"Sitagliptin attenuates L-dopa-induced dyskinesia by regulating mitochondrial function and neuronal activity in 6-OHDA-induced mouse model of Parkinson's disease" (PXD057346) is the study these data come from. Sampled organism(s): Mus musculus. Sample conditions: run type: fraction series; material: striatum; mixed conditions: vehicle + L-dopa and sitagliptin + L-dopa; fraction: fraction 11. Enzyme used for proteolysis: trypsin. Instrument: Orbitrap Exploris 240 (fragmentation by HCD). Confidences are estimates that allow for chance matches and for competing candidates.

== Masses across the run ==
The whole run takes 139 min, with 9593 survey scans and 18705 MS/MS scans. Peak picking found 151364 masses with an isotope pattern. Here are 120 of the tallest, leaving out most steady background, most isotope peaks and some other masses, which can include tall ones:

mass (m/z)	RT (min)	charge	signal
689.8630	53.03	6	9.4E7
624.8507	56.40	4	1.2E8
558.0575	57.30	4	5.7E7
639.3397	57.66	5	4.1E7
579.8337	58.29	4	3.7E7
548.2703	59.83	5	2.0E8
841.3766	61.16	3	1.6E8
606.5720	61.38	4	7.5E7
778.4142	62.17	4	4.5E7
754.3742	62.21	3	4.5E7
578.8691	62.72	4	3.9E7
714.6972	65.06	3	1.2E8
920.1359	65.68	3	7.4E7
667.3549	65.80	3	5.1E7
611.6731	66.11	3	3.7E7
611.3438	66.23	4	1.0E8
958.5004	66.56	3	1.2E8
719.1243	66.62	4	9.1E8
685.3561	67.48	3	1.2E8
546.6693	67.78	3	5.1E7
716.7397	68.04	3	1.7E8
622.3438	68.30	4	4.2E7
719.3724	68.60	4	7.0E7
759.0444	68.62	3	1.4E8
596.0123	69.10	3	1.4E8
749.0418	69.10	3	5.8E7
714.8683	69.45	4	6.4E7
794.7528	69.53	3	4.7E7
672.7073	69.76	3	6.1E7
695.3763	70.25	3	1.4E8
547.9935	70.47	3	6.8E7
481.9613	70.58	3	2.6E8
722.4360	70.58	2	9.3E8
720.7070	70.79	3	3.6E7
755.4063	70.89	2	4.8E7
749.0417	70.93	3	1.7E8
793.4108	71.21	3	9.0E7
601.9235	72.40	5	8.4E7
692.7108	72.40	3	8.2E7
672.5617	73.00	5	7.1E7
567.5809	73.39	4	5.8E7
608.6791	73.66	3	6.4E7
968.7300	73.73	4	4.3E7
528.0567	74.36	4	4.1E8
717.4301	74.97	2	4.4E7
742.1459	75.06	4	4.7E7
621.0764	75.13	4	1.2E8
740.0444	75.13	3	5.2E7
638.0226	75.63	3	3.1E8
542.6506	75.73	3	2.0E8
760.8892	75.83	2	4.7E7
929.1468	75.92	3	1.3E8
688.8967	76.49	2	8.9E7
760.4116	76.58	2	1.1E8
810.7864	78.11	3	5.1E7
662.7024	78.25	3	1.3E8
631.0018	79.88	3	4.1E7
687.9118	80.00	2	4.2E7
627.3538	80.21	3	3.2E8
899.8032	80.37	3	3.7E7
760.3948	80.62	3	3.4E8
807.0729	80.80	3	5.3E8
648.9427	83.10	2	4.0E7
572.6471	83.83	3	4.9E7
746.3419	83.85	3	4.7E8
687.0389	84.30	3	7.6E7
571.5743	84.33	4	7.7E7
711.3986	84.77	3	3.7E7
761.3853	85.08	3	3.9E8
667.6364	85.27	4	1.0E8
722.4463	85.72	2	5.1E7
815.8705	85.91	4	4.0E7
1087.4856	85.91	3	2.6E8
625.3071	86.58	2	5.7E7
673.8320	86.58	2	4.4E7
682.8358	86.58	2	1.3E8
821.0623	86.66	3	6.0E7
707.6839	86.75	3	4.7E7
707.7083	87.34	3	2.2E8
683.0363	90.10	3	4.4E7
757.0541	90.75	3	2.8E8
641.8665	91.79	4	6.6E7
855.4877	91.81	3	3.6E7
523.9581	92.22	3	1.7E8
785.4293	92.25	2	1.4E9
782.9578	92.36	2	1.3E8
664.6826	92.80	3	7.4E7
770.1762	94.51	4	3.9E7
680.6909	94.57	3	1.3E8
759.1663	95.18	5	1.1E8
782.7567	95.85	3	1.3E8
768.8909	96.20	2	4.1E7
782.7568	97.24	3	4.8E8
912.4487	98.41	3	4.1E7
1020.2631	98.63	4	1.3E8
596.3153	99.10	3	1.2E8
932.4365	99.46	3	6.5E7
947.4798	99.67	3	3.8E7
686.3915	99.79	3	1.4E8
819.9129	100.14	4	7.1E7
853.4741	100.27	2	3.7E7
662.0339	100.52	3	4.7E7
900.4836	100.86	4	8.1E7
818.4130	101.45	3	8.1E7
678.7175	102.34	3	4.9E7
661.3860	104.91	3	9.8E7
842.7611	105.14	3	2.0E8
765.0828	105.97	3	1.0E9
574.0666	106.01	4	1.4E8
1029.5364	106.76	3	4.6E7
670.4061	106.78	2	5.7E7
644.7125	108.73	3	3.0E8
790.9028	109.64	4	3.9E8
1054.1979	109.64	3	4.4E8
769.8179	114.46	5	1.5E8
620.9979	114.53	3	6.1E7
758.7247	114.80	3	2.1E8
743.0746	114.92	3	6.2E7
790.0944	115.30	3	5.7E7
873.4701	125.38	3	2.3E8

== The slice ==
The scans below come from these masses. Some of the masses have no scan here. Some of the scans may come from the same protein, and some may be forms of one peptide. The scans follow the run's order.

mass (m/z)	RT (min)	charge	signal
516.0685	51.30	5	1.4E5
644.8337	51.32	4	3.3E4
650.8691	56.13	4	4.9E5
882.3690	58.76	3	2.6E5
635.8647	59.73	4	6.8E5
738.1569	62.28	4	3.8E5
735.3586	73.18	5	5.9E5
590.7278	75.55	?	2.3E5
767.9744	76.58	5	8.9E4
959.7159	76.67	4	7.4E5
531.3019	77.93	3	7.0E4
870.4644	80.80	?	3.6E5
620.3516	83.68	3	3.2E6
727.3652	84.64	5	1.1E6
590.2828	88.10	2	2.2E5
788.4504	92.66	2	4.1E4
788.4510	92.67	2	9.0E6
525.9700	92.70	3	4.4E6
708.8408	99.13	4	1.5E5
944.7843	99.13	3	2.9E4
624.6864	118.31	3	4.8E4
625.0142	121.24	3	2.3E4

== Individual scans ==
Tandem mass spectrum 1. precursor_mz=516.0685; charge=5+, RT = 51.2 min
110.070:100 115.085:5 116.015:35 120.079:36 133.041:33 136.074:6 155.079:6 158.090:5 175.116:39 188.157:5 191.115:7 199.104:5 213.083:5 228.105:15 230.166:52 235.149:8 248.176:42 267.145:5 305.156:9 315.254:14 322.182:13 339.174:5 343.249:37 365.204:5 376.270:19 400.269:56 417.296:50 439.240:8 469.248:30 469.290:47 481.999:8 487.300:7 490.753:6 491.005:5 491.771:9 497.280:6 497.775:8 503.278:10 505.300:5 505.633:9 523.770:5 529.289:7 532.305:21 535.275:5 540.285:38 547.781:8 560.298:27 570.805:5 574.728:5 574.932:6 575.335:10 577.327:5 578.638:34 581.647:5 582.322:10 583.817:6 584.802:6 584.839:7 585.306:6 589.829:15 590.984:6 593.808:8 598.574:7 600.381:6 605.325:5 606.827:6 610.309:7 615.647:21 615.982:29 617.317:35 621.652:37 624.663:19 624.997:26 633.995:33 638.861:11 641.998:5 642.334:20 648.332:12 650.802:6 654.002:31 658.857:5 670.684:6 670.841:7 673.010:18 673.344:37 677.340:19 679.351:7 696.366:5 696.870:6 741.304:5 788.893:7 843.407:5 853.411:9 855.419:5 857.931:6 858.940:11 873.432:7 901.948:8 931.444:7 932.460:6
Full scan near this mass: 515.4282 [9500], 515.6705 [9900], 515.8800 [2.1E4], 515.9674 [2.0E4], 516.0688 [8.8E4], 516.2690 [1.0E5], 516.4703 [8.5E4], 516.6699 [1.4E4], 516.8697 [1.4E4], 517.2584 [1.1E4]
Leading candidate: [+229.1629]-LGC[+57.0215]GPEGERDIK[+229.1629]EHAFFR (confident)
From: Protein kinase C beta type (Prkcb, P68404)
Peak labels:
- 110.07: imm. H
- 400.27: b2+
- 230.17: tag ion
- 469.29: int(K[+229.1629]E-H2O)
- 175.12: y1+
- 540.29: y4+
- 343.25: b1+
- 673.34: y15+++ M+1
- 621.65: y13+++
- 120.08: imm. F
- 617.32: b4+
- 578.64: y12+++
- 133.04: imm. C(cam)
- 634.00: b13+++
- 654.00: y14+++
- 469.25: y3+
- 560.30: b3+
- 532.31: a3+
- 677.34: y5+
- 673.01: y15+++
- 315.25: a1+
- 322.18: y2+
- 858.94: y12-NH3++
- 638.86: y8++
- 582.32: y7++
- 305.16: y2-NH3+
- 487.30: int(K[+229.1629]E)
- 650.80: b10++
- 155.08: int(GP)
- 590.98: b12+++
- 600.38: int(IK[+229.1629]E)
- 158.09: y1-NH3+
- 339.17: y5++
- 843.41: b6+

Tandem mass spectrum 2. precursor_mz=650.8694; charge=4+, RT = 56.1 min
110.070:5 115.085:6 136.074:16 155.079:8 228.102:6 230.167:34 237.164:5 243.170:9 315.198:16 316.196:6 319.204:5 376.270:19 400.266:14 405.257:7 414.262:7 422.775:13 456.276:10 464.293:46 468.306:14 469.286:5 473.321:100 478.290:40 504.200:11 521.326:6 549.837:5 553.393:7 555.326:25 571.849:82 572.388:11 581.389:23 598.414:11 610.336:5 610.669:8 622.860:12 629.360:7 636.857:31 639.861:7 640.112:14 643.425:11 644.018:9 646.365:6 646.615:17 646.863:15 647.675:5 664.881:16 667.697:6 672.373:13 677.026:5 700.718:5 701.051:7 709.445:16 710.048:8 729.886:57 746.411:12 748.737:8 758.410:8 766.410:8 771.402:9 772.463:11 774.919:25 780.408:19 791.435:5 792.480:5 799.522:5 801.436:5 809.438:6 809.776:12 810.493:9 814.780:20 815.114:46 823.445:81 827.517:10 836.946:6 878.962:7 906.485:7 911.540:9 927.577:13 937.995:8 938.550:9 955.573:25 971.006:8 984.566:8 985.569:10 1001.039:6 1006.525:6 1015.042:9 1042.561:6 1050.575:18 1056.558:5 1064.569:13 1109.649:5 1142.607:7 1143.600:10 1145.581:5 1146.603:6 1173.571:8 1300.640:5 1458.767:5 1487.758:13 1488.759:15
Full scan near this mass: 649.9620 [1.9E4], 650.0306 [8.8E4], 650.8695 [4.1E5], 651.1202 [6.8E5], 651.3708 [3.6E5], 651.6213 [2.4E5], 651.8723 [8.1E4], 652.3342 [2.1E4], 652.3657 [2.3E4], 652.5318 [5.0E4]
Leading candidate: [+229.1629]-VRIQTQPGYAN[+0.9840]TLREAVPK[+229.1629] (confident)
From: Solute carrier family 25 member 3 (Slc25a3, Q8VEM8)
Peak labels:
- 473.32: y2+
- 571.85: y8++
- 823.45: y13++
- 729.89: b11++
- 478.29: b6++
- 230.17: tag ion
- 636.86: b9++
- 774.92: y12++
- 555.33: b8++
- 955.57: b6+
- 581.39: b3-NH3+
- 780.41: b12++
- 376.27: y1+
- 646.62: prec-NH3++++
- 664.88: y10++
- 709.45: b4-NH3+
- 136.07: imm. Y
- 646.86: prec-NH3++++ M+1
- 468.31: b2-NH3+
- 672.37: b10++
- 927.58: a6+
- 1064.57: b17++
- 746.41: y11++
- 572.39: y3+
- 772.46: y5+
- 643.43: y4+
- 504.20: int(PGYAN[+0.9840])
- 598.41: b3+
- 456.28: y6-NH3++
- 827.52: b5+
- 771.40: b12-H2O++
- 938.55: b6-NH3+
- 810.49: b5-NH3+
- 911.54: y6-NH3+
- 1015.04: b16++
- 243.17: b2++
- 155.08: int(PG)
- 766.41: y12-NH3++
- 971.01: b15-NH3++
- 710.05: b17+++
- 610.67: b14+++ M+1
- 938.00: y15++
- 629.36: y9++
- 414.26: b5++
- 878.96: y14-NH3++
- 906.49: b14-NH3++
- 405.26: b5-H2O++
- 521.33: y7++
- 1006.53: b16-NH3++
- 646.37: prec-H2O++++
- 836.95: b13++
- 237.16: y2++
- 677.03: b16+++
- 1109.65: b8+
- 799.52: a5+
- 1458.77: b11+
- 469.29: b6-H2O++
- 610.34: b14+++

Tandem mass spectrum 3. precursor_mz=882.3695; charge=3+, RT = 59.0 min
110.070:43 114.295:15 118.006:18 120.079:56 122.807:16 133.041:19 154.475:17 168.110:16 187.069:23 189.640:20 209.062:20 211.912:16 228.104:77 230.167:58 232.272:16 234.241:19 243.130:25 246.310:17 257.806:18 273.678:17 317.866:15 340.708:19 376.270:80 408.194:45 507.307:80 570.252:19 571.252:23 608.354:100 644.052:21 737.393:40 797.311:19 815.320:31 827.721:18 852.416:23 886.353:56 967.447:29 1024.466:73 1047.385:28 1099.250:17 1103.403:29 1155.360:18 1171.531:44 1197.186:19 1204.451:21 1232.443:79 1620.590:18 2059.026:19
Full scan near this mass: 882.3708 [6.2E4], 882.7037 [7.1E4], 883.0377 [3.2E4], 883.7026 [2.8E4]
Leading candidate: GGGVHYEDAC[+57.0215]GELEFGDDETMK[+229.1629] (confident)
From: Sodium/calcium exchanger 2 (Slc8a2, Q8K596)
Peak labels:
- 608.35: y3+
- 376.27: y1+
- 507.31: y2+
- 1232.44: b12+
- 1024.47: y7+
- 230.17: tag ion
- 120.08: imm. F
- 886.35: b9+
- 408.19: b5+
- 1171.53: y8+
- 110.07: imm. H
- 737.39: y4+
- 815.32: b8+
- 967.45: y6+
- 1103.40: b11+
- 243.13: int(EL)
- 187.07: int(DA)
- 571.25: b6+
- 852.42: y5+
- 1204.45: a12+
- 797.31: b8-H2O+
- 133.04: imm. C(cam)

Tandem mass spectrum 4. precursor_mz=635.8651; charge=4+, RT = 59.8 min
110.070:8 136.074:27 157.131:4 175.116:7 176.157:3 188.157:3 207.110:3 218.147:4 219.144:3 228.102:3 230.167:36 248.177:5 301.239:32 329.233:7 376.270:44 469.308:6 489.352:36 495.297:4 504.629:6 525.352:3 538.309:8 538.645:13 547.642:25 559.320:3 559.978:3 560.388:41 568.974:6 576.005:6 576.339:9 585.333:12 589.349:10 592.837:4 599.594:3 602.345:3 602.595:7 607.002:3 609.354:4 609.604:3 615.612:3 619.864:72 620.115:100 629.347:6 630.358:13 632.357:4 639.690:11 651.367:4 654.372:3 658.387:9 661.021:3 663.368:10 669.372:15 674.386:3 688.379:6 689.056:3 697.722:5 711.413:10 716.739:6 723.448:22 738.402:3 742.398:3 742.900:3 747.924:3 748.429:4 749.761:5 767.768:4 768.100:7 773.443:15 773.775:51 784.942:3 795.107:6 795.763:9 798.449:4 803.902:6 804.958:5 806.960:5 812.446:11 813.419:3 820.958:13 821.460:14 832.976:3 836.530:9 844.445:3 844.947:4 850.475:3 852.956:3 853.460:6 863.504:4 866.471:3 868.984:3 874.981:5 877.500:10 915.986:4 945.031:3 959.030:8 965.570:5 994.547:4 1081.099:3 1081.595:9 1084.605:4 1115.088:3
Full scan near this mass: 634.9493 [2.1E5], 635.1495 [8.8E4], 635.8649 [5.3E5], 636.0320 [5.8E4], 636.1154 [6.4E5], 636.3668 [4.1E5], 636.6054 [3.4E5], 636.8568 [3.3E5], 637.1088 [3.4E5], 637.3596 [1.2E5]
Leading candidate: [+229.1629]-VM[+15.9949]LADRK[+229.1629]GTEELYAIK[+229.1629] (confident)
From: a variant or close relative of Protein kinase C beta type (Prkcb, P68404)
Peak labels:
- 620.12: prec-CH4SO++++ M+1
- 619.86: prec-CH4SO++++
- 376.27: y1+
- 560.39: y3+
- 230.17: tag ion
- 489.35: y2+
- 301.24: a1+
- 136.07: imm. Y
- 723.45: y4+
- 589.35: b3+
- 711.41: b5-CH4SO+
- 836.53: y5+
- 329.23: b1+
- 853.46: b11++ M+1
- 568.97: b11+++
- 965.57: y6+
- 651.37: y13+++
- 844.95: b11-NH3++ M+1
- 525.35: b3-CH4SO+
- 661.02: b13+++
- 852.96: b11++
- 844.45: b11-NH3++
- 689.06: y14+++

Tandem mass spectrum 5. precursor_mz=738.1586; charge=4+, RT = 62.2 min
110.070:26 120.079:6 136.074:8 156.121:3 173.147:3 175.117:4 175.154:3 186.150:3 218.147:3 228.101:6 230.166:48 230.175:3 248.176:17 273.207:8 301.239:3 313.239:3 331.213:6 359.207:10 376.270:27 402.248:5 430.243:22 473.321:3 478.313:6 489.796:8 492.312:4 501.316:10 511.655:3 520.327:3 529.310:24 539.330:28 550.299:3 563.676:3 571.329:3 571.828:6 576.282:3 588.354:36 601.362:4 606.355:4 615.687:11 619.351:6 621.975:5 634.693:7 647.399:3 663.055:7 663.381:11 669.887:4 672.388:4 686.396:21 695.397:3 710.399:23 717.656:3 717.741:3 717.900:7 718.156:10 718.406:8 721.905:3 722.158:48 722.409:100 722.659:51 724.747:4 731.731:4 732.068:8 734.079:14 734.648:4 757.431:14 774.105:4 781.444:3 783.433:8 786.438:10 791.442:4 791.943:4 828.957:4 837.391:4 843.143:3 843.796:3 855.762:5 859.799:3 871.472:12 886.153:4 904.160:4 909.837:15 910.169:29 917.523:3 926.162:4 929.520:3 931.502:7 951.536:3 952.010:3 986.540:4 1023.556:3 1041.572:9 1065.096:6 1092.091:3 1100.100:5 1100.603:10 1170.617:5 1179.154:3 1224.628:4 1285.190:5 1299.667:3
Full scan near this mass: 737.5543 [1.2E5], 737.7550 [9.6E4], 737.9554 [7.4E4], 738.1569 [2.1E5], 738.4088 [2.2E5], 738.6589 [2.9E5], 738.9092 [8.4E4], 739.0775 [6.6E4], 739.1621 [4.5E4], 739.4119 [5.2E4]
Leading candidate: [+229.1629]-EAVPK[+229.1629]M[+15.9949]YK[+229.1629]EEGLNAFYK[+229.1629] (confident)
From: Solute carrier family 25 member 3 (Slc25a3, Q8VEM8)
Peak labels:
- 722.41: prec-CH4SO++++ M+1
- 722.66: prec-CH4SO++++ M+2
- 230.17: tag ion
- 722.16: prec-CH4SO++++
- 539.33: y2+
- 376.27: y1+
- 529.31: b3+
- 430.24: b2+
- 686.40: y3+
- 757.43: y4+
- 871.47: y5+
- 359.21: b1+
- 501.32: a3+
- 1041.57: y7+
- 136.07: imm. Y
- 732.07: b13+++ M+1
- 331.21: a1+
- 120.08: imm. F
- 1170.62: y8+
- 402.25: a2+
- 828.96: y10++
- 492.31: b5++
- 731.73: b13+++
- 1299.67: y9+

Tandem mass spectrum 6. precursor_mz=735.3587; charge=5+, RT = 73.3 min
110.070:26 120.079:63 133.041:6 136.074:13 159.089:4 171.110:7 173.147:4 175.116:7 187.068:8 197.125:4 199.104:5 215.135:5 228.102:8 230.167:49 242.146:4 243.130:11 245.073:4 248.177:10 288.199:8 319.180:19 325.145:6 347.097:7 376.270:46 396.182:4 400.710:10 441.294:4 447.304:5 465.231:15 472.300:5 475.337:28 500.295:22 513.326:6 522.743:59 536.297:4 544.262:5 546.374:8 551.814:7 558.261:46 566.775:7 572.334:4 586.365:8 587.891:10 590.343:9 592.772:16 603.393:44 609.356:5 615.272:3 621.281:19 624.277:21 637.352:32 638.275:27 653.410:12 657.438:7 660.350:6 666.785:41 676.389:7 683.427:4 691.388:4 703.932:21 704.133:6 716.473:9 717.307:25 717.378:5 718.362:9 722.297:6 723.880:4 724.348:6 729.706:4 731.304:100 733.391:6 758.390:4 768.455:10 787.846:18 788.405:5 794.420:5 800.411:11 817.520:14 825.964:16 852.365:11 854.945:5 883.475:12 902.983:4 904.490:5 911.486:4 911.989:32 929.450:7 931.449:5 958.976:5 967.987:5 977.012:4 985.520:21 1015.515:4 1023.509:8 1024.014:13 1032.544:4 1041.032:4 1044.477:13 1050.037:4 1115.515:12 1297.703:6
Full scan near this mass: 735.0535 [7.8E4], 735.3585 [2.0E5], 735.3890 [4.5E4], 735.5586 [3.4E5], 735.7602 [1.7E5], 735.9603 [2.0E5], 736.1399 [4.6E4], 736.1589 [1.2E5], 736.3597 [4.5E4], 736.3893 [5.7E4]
Leading candidate: [+229.1629]-GGGVHYEDAC[+57.0215]GELEFGDDETMK[+229.1629]TLQVK[+229.1629] (confident)
From: Sodium/calcium exchanger 2 (Slc8a2, Q8K596)
Peak labels:
- 731.30: b12++
- 120.08: imm. F
- 522.74: b8++
- 230.17: tag ion
- 376.27: y1+
- 558.26: b9++
- 603.39: y3+
- 666.79: b11++
- 911.99: y12++
- 637.35: b5+
- 475.34: y2+
- 638.28: b10++
- 110.07: imm. H
- 500.30: b4+
- 985.52: y13++
- 703.93: y8++
- 319.18: b5++
- 787.85: b13++
- 825.96: y10++
- 465.23: b7++
- 817.52: y5+
- 1044.48: b8+
- 136.07: imm. Y
- 653.41: y7++
- 883.48: y11++
- 1115.52: b9+
- 800.41: b6+
- 243.13: int(EL)
- 852.37: b14++
- 400.71: b6++
- 768.46: y9++
- 587.89: y6++
- 590.34: int(TMK[+229.1629])
- 716.47: y4+
- 187.07: int(DA)
- 586.37: y3-NH3+
- 347.10: int(DAC[+57.0215])
- 929.45: b7+
- 133.04: imm. C(cam)
- 722.30: b12-H2O++
- 609.36: a5+
- 472.30: a4+
- 215.14: int(TL)
- 691.39: int(TMK[+229.1629]T)
- 1050.04: y14++
- 245.07: int(ED)
- 572.33: int(TMK[+229.1629]-H2O)
- 977.01: y13-NH3++
- 902.98: y12-H2O++
- 1041.03: y14-H2O++
- 197.13: int(TL-H2O)
- 242.15: int(LQ)

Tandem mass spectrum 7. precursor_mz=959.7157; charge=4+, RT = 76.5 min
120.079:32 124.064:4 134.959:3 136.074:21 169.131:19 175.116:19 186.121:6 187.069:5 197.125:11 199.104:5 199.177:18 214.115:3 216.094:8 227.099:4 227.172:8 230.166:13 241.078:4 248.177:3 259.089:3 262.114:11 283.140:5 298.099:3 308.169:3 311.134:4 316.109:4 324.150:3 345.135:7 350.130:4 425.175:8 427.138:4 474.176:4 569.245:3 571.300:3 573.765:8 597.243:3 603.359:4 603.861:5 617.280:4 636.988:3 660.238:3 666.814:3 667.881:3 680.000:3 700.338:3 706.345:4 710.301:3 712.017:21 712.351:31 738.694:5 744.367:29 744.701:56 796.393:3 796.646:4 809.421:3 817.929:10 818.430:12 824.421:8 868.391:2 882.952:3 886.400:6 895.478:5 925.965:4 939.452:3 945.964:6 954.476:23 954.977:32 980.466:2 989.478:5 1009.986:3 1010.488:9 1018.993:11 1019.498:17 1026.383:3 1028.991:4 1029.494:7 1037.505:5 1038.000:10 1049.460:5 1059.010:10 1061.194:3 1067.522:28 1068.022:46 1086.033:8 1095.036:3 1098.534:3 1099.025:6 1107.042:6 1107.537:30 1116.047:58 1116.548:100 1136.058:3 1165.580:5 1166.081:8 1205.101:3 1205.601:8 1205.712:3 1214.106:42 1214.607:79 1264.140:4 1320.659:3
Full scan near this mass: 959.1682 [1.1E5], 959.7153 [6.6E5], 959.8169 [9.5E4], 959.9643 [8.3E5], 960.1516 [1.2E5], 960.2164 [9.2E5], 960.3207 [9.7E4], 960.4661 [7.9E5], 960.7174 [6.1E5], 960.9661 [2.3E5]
Leading candidate: LLSQEEGEYFNVPVPPEGSEGNEELRQK[+229.1629]FER (confident)
From: Protein kinase C beta type (Prkcb, P68404)
Peak labels:
- 1116.55: y17++ M+1
- 1214.61: y19++ M+1
- 1116.05: y17++
- 744.70: y17+++ M+1
- 1068.02: y16++ M+1
- 1214.11: y19++
- 954.98: y14++ M+1
- 120.08: imm. F
- 712.35: y16+++ M+1
- 1107.54: y17-NH3++
- 744.37: y17+++
- 1067.52: y16++
- 954.48: y14++
- 136.07: imm. Y
- 712.02: y16+++
- 175.12: y1+
- 199.18: a2+
- 1019.50: y15++ M+1
- 230.17: tag ion
- 818.43: y11++ M+1
- 1018.99: y15++
- 817.93: y11++
- 1059.01: y16-NH3++
- 1010.49: y15-NH3++
- 227.17: b2+
- 1205.60: y19-NH3++
- 1166.08: y18++ M+1
- 425.18: int(YFN)
- 345.14: int(SQE)
- 1107.04: y17-H2O++
- 886.40: b8+
- 945.96: y14-NH3++
- 603.86: y7++ M+1
- 1165.58: y18++
- 1049.46: b9+
- 925.97: y13++
- 350.13: int(GEY)
- 316.11: int(EEG)
- 474.18: int(SQEE)
- 603.36: y7++
- 1205.71: y7+
- 700.34: b6+
- 1009.99: y15-H2O++
- 809.42: y11-NH3++
- 298.10: int(EEG-H2O)
- 324.15: int(PPE)
- 667.88: y8++
- 597.24: int(PPEGSE)
- 1320.66: y21++
- 571.30: b5+
- 1205.10: y19-H2O++
- 868.39: b8-H2O+

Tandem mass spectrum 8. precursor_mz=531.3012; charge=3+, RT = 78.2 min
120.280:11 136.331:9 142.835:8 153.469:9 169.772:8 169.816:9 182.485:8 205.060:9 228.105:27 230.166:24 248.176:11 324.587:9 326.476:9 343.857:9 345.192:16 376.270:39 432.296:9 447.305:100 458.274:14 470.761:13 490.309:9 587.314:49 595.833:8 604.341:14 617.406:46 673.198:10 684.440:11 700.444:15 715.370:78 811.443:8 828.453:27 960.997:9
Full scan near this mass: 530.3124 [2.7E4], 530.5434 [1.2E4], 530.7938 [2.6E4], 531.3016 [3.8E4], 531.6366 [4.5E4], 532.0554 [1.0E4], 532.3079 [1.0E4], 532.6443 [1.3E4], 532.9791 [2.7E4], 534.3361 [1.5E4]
Leading candidate: [+229.1629]-DLEQLM[+15.9949]GIAK[+229.1629] (confident)
From: Sodium/calcium exchanger 2 (Slc8a2, Q8K596)
Peak labels:
- 447.31: y2+
- 715.37: b4+
- 587.31: b3+
- 617.41: y4+
- 376.27: y1+
- 828.45: b5+
- 230.17: tag ion
- 345.19: b1+
- 700.44: y5-CH4SO+
- 458.27: b2+
- 205.06: int(M[+15.9949]G)

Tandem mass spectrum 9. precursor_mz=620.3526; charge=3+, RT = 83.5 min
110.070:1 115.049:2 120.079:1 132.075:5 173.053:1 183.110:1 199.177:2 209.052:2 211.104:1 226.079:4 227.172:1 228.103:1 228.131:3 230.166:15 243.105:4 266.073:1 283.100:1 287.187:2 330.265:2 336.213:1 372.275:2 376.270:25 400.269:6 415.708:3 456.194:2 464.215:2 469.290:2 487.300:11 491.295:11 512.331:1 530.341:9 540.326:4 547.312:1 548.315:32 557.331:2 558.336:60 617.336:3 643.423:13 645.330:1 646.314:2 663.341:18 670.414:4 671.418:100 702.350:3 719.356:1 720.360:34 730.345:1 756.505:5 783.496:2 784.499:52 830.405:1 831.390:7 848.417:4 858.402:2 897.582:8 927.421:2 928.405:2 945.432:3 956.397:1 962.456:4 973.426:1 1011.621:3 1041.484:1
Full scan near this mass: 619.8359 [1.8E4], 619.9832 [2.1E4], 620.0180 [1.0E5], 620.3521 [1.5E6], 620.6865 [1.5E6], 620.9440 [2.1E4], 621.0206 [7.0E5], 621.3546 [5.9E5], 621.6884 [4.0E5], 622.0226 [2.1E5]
Leading candidate: [+229.1629]-GISALLLNQGN[+0.9840]GDK[+229.1629] (confident)
From: Sodium/calcium exchanger 2 (Slc8a2, Q8K596)
Peak labels:
- 671.42: b5+
- 558.34: b4+
- 784.50: b6+
- 720.36: y5+
- 548.32: y3+
- 376.27: y1+
- 663.34: y4+
- 230.17: tag ion
- 643.42: a5+
- 491.30: y2+
- 487.30: b3+
- 530.34: a4+
- 897.58: b7+
- 831.39: y6-NH3+
- 400.27: b2+
- 756.51: a6+
- 243.11: int(NQ)
- 962.46: y7+
- 848.42: y6+
- 540.33: b4-H2O+
- 415.71: y6-H2O++
- 228.13: int(LN)
- 945.43: y7-NH3+
- 702.35: y5-H2O+
- 1011.62: b8+
- 199.18: int(LL-CO)
- 372.28: a2+
- 469.29: b3-H2O+
- 287.19: b1+
- 646.31: y4-NH3+
- 227.17: int(LL)
- 645.33: y4-H2O+
- 173.05: int(GN[+0.9840])
- 830.41: y6-H2O+

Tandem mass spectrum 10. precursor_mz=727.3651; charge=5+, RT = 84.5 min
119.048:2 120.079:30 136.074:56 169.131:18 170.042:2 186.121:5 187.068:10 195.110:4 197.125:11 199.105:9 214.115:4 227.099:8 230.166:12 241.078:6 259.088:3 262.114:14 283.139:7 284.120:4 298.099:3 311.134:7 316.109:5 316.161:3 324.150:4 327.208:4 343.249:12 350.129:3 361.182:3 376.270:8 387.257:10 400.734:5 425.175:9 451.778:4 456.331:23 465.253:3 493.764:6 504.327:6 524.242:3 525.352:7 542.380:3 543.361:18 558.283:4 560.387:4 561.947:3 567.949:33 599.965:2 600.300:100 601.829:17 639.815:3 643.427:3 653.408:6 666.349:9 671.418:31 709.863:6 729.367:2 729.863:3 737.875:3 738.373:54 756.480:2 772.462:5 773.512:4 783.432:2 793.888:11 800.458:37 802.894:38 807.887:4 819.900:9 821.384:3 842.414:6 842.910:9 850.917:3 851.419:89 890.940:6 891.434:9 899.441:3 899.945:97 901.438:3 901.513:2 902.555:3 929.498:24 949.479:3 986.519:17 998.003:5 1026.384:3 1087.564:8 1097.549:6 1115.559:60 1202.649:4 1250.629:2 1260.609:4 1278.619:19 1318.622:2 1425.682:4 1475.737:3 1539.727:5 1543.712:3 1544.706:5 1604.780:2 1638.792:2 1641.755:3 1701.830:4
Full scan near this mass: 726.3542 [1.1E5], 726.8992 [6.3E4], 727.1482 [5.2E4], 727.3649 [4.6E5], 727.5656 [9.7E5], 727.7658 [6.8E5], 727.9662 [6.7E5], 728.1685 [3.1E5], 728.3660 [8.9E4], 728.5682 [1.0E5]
Leading candidate: [+229.1629]-LLSQEEGEYFNVPVPPEGSEGNEELRQK[+229.1629] (confident)
From: Protein kinase C beta type (Prkcb, P68404)
Peak labels:
- 600.30: y14+++
- 899.95: y14++
- 851.42: y13++
- 1115.56: b8+
- 136.07: imm. Y
- 738.37: y11++
- 802.89: y12++
- 800.46: b5+
- 567.95: y13+++
- 671.42: b4+
- 120.08: imm. F
- 929.50: b6+
- 456.33: b2+
- 1278.62: b9+
- 543.36: b3+
- 169.13: int(VP-CO)
- 601.83: y8++
- 986.52: b7+
- 262.11: int(FN)
- 343.25: b1+
- 230.17: tag ion
- 793.89: y12-H2O++
- 197.13: int(VP)
- 387.26: y4++
- 187.07: int(EG)
- 199.11: int(PE-CO)
- 425.18: int(YFN)
- 842.91: y13-NH3++
- 666.35: y9++
- 891.43: y14-NH3++
- 1087.56: a8+
- 376.27: y1+
- 227.10: int(PE)
- 525.35: b3-H2O+
- 283.14: int(YF-CO)
- 311.13: int(YF)
- 504.33: y2+
- 890.94: y14-H2O++
- 1097.55: b8-H2O+
- 653.41: b4-H2O+
- 842.41: y13-H2O++
- 709.86: y10++
- 241.08: int(EE-H2O)
- 186.12: int(NV-CO)
- 998.00: y16++
- 1539.73: b11+
- 772.46: a5+
- 316.11: int(EEG)
- 324.15: int(PPE)
- 1202.65: y8+
- 1425.68: b10+
- 195.11: int(PP)
- 451.78: y5++
- 214.12: int(NV)
- 773.51: y4+
- 1260.61: b9-H2O+
- 284.12: int(PEG)
- 1701.83: y13+
- 1475.74: y11+
- 259.09: int(EE)
- 350.13: int(GEY)
- 298.10: int(EEG-H2O)
- 729.86: y11-NH3++
- 949.48: y15++
- 361.18: int(FNV)
- 524.24: int(YFNV)
- 643.43: a4+
- 902.56: y5+
- 756.48: y4-NH3+
- 729.37: y11-H2O++
- 783.43: b5-NH3+
- 1250.63: a9+
- 1604.78: y12+
- 1638.79: b12+

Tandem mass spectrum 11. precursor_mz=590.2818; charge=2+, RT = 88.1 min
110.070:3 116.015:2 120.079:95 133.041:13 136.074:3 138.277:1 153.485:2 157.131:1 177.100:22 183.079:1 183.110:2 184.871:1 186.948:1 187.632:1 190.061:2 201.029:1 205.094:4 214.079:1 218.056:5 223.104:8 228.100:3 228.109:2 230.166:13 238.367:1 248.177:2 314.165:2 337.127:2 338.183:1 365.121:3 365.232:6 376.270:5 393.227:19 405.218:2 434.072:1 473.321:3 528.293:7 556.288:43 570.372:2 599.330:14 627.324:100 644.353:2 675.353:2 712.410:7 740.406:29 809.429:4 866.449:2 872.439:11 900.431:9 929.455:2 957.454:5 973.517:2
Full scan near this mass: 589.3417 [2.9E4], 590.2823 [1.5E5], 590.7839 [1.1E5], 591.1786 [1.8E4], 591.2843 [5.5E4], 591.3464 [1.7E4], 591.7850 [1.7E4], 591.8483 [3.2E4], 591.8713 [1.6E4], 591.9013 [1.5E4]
Leading candidate: [+229.1629]-YYALC[+57.0215]GFG (confident)
From: Solute carrier family 25 member 3 (Slc25a3, Q8VEM8)
Peak labels:
- 627.32: b3+
- 120.08: imm. F
- 556.29: b2+
- 740.41: b4+
- 393.23: b1+
- 599.33: a3+
- 230.17: tag ion
- 133.04: imm. C(cam)
- 872.44: a5+
- 900.43: b5+
- 223.10: y2+
- 528.29: a2+
- 712.41: a4+
- 365.23: a1+
- 957.45: b6+
- 218.06: int(C[+57.0215]G)
- 205.09: y2-H2O+
- 136.07: imm. Y
- 365.12: int(C[+57.0215]GF)
- 190.06: int(C[+57.0215]G-CO)
- 929.46: a6+

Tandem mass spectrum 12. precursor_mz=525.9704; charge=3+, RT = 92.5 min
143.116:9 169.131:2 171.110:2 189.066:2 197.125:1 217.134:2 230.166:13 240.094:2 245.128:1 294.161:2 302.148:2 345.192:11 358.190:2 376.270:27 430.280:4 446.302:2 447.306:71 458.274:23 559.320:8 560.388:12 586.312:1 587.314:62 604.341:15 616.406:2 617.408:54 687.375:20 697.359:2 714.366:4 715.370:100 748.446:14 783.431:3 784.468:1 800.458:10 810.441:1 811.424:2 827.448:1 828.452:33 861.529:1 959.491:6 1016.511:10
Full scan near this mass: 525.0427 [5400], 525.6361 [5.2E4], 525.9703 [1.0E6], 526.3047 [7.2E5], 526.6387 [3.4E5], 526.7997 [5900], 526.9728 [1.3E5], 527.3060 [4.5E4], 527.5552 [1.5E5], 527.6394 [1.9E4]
Against scan 8, this peptide measures about 15.99 Da lighter. Recurring here: that scan's b1+, b2+, b3+, b4+, b5+, y1+, y2+ and y4+.
Leading candidate: [+229.1629]-DLEQLMGIAK[+229.1629] (confident)
From: Sodium/calcium exchanger 2 (Slc8a2, Q8K596)
Peak labels:
- 715.37: b4+
- 447.31: y2+
- 587.31: b3+
- 617.41: y4+
- 828.45: b5+
- 376.27: y1+
- 458.27: b2+
- 687.38: a4+
- 748.45: y5+
- 230.17: tag ion
- 560.39: y3+
- 345.19: b1+
- 1016.51: b7+
- 800.46: a5+
- 143.12: int(GI-CO)
- 559.32: a3+
- 959.49: b6+
- 430.28: a2+
- 302.15: int(LMG)
- 189.07: int(MG)
- 697.36: b4-H2O+
- 171.11: int(GI)
- 811.42: b5-NH3+
- 217.13: int(LM-CO)
- 810.44: b5-H2O+
- 861.53: y6+
- 245.13: int(LM)

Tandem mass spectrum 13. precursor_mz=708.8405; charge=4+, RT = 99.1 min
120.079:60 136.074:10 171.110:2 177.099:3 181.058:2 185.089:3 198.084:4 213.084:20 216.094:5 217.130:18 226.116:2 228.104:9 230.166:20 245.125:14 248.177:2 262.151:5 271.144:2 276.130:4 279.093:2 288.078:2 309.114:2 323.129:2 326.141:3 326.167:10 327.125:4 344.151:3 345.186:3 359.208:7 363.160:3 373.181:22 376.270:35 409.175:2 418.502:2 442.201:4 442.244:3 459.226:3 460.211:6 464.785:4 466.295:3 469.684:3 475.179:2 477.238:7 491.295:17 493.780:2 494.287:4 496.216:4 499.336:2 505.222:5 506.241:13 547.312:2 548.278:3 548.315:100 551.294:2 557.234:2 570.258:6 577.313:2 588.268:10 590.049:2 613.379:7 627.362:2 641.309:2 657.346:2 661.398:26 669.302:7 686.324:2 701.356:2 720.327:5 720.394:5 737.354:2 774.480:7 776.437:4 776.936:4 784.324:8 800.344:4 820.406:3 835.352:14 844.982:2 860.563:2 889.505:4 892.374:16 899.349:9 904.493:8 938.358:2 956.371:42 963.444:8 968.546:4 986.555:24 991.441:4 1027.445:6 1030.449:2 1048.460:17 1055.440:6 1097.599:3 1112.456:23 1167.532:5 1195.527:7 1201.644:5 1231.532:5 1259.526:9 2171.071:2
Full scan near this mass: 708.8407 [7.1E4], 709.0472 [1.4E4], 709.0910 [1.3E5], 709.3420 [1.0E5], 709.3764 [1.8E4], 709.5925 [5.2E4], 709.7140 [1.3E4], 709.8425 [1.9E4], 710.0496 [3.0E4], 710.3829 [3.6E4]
Leading candidate: [+229.1629]-EM[+15.9949]YDDGVGFPFQSQPDLIGDK[+229.1629] (confident)
From: Protein O-GlcNAcase (Oga, Q9EQQ9)
Peak labels:
- 548.32: y3+
- 120.08: imm. F
- 956.37: b6+
- 376.27: y1+
- 661.40: y4+
- 986.56: y7+
- 1112.46: b8+
- 373.18: int(PFQ)
- 213.08: int(PD)
- 230.17: tag ion
- 217.13: int(FP-CO)
- 1048.46: b8-CH4SO+
- 491.30: y2+
- 892.37: b6-CH4SO+
- 835.35: b5-CH4SO+
- 245.13: int(FP)
- 506.24: b2+
- 588.27: int(PFQSQ)
- 136.07: imm. Y
- 326.17: int(PDL)
- 899.35: b5+
- 1259.53: b9+
- 784.32: b4+
- 359.21: b1+
- 774.48: y5+
- 669.30: b3+
- 1195.53: b9-CH4SO+
- 1055.44: b7+
- 1027.45: a7+
- 460.21: int(PFQS)
- 720.33: b4-CH4SO+
- 216.09: int(QS)
- 1201.64: y9+
- 1231.53: a9+
- 889.51: y6+
- 991.44: b7-CH4SO+
- 276.13: int(FQ)
- 968.55: y7-H2O+
- 198.08: int(QS-H2O)
- 442.24: b2-CH4SO+
- 363.16: int(FQS)
- 344.15: int(QSQ)
- 326.14: int(QSQ-H2O)
- 185.09: int(PD-CO)
- 493.78: y7++
- 641.31: a3+
- 226.12: int(QP)
- 938.36: b6-H2O+
- 279.09: int(YD)
- 288.08: int(DDG)
- 171.11: int(IG)

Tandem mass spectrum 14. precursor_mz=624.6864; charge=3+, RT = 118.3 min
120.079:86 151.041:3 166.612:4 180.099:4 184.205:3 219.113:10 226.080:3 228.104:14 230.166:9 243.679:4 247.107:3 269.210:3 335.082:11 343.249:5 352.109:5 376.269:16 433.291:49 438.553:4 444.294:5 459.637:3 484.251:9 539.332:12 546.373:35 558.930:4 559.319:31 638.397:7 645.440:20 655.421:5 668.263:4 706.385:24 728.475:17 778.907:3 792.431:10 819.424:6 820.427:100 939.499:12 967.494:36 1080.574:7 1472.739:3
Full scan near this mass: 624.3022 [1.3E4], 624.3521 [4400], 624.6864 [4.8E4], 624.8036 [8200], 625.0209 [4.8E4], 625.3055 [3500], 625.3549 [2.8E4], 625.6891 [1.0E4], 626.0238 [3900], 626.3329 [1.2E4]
Leading candidate: [+229.1629]-LTDFNFLM[+15.9949]VLGK[+229.1629] (confident)
From: Protein kinase C beta type (Prkcb, P68404) (or a close relative)
Peak labels:
- 820.43: b5+
- 120.08: imm. F
- 433.29: y2+
- 967.49: b6+
- 546.37: y3+
- 559.32: b3+
- 706.39: b4+
- 645.44: y4+
- 728.48: y5-CH4SO+
- 376.27: y1+
- 939.50: a6+
- 219.11: int(M[+15.9949]V-CO)
- 792.43: a5+
- 230.17: tag ion
- 1080.57: b7+
- 343.25: b1+
- 444.29: b2+
- 247.11: int(M[+15.9949]V)

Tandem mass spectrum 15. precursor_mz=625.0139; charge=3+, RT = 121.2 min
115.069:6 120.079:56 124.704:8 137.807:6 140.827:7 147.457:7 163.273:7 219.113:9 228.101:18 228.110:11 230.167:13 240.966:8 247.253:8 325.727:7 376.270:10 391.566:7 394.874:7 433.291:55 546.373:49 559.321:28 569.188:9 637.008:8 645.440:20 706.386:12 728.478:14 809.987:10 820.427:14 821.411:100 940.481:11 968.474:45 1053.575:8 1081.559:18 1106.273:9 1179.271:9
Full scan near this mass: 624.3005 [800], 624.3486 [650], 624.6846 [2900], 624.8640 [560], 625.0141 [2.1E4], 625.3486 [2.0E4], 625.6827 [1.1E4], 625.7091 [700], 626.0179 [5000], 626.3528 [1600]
Compared with scan 14, this peptide measures about 0.98 Da heavier. Shared peaks include that scan's b3+, b4+, y1+, y2+, y3+ and y4+. Moved by the same mass: scan 14's b5+ to 821.41, b6+ to 968.47, b7+ to 1081.56.
Leading candidate: [+229.1629]-LTDFN[+0.9840]FLM[+15.9949]VLGK[+229.1629] (confident)
From: Protein kinase C beta type (Prkcb, P68404) (or a close relative)
Peak labels:
- 821.41: b5+
- 120.08: imm. F
- 433.29: y2+
- 546.37: y3+
- 968.47: b6+
- 559.32: b3+
- 645.44: y4+
- 1081.56: b7+
- 728.48: y5-CH4SO+
- 230.17: tag ion
- 706.39: b4+
- 940.48: a6+
- 376.27: y1+

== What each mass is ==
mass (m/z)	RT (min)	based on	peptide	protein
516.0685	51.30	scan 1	[+229.1629]-LGC[+57.0215]GPEGERDIK[+229.1629]EHAFFR	Prkcb
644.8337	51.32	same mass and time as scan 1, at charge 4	[+229.1629]-LGC[+57.0215]GPEGERDIK[+229.1629]EHAFFR	Prkcb
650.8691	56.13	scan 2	[+229.1629]-VRIQTQPGYAN[+0.9840]TLREAVPK[+229.1629]	Slc25a3
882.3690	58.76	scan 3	GGGVHYEDAC[+57.0215]GELEFGDDETMK[+229.1629]	Slc8a2
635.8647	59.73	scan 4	[+229.1629]-VM[+15.9949]LADRK[+229.1629]GTEELYAIK[+229.1629]	a variant or close relative of Prkcb
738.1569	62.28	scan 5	[+229.1629]-EAVPK[+229.1629]M[+15.9949]YK[+229.1629]EEGLNAFYK[+229.1629]	Slc25a3
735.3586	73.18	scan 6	[+229.1629]-GGGVHYEDAC[+57.0215]GELEFGDDETMK[+229.1629]TLQVK[+229.1629]	Slc8a2
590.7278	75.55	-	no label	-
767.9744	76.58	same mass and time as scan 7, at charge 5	LLSQEEGEYFNVPVPPEGSEGNEELRQK[+229.1629]FER	Prkcb
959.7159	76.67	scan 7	LLSQEEGEYFNVPVPPEGSEGNEELRQK[+229.1629]FER	Prkcb
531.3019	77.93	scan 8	[+229.1629]-DLEQLM[+15.9949]GIAK[+229.1629]	Slc8a2
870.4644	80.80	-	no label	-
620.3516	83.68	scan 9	[+229.1629]-GISALLLNQGN[+0.9840]GDK[+229.1629]	Slc8a2
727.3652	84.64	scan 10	[+229.1629]-LLSQEEGEYFNVPVPPEGSEGNEELRQK[+229.1629]	Prkcb
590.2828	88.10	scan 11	[+229.1629]-YYALC[+57.0215]GFG	Slc25a3
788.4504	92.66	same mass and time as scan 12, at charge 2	[+229.1629]-DLEQLMGIAK[+229.1629]	Slc8a2
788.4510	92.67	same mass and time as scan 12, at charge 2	[+229.1629]-DLEQLMGIAK[+229.1629]	Slc8a2
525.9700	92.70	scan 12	[+229.1629]-DLEQLMGIAK[+229.1629]	Slc8a2
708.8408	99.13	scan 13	[+229.1629]-EM[+15.9949]YDDGVGFPFQSQPDLIGDK[+229.1629]	Oga
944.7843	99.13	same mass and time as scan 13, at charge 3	[+229.1629]-EM[+15.9949]YDDGVGFPFQSQPDLIGDK[+229.1629]	Oga
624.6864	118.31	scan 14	[+229.1629]-LTDFNFLM[+15.9949]VLGK[+229.1629]	Prkcb (or a close relative)
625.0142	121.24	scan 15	[+229.1629]-LTDFN[+0.9840]FLM[+15.9949]VLGK[+229.1629]	Prkcb (or a close relative)

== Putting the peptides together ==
- Scans 1, 4, 7, 10, 14 and 15: 5 peptides of Protein kinase C beta type (Prkcb, P68404) or of its close relatives.
- Scans 2, 5 and 11: 3 peptides of Solute carrier family 25 member 3 (Slc25a3, Q8VEM8). These scans cover residues 59-66 and 183-213 of its 357 residues.
- Scans 3, 6, 8, 9 and 12: 4 peptides of Sodium/calcium exchanger 2 (Slc8a2, Q8K596). These scans cover residues 330-339, 568-594 and 620-633 of its 921 residues.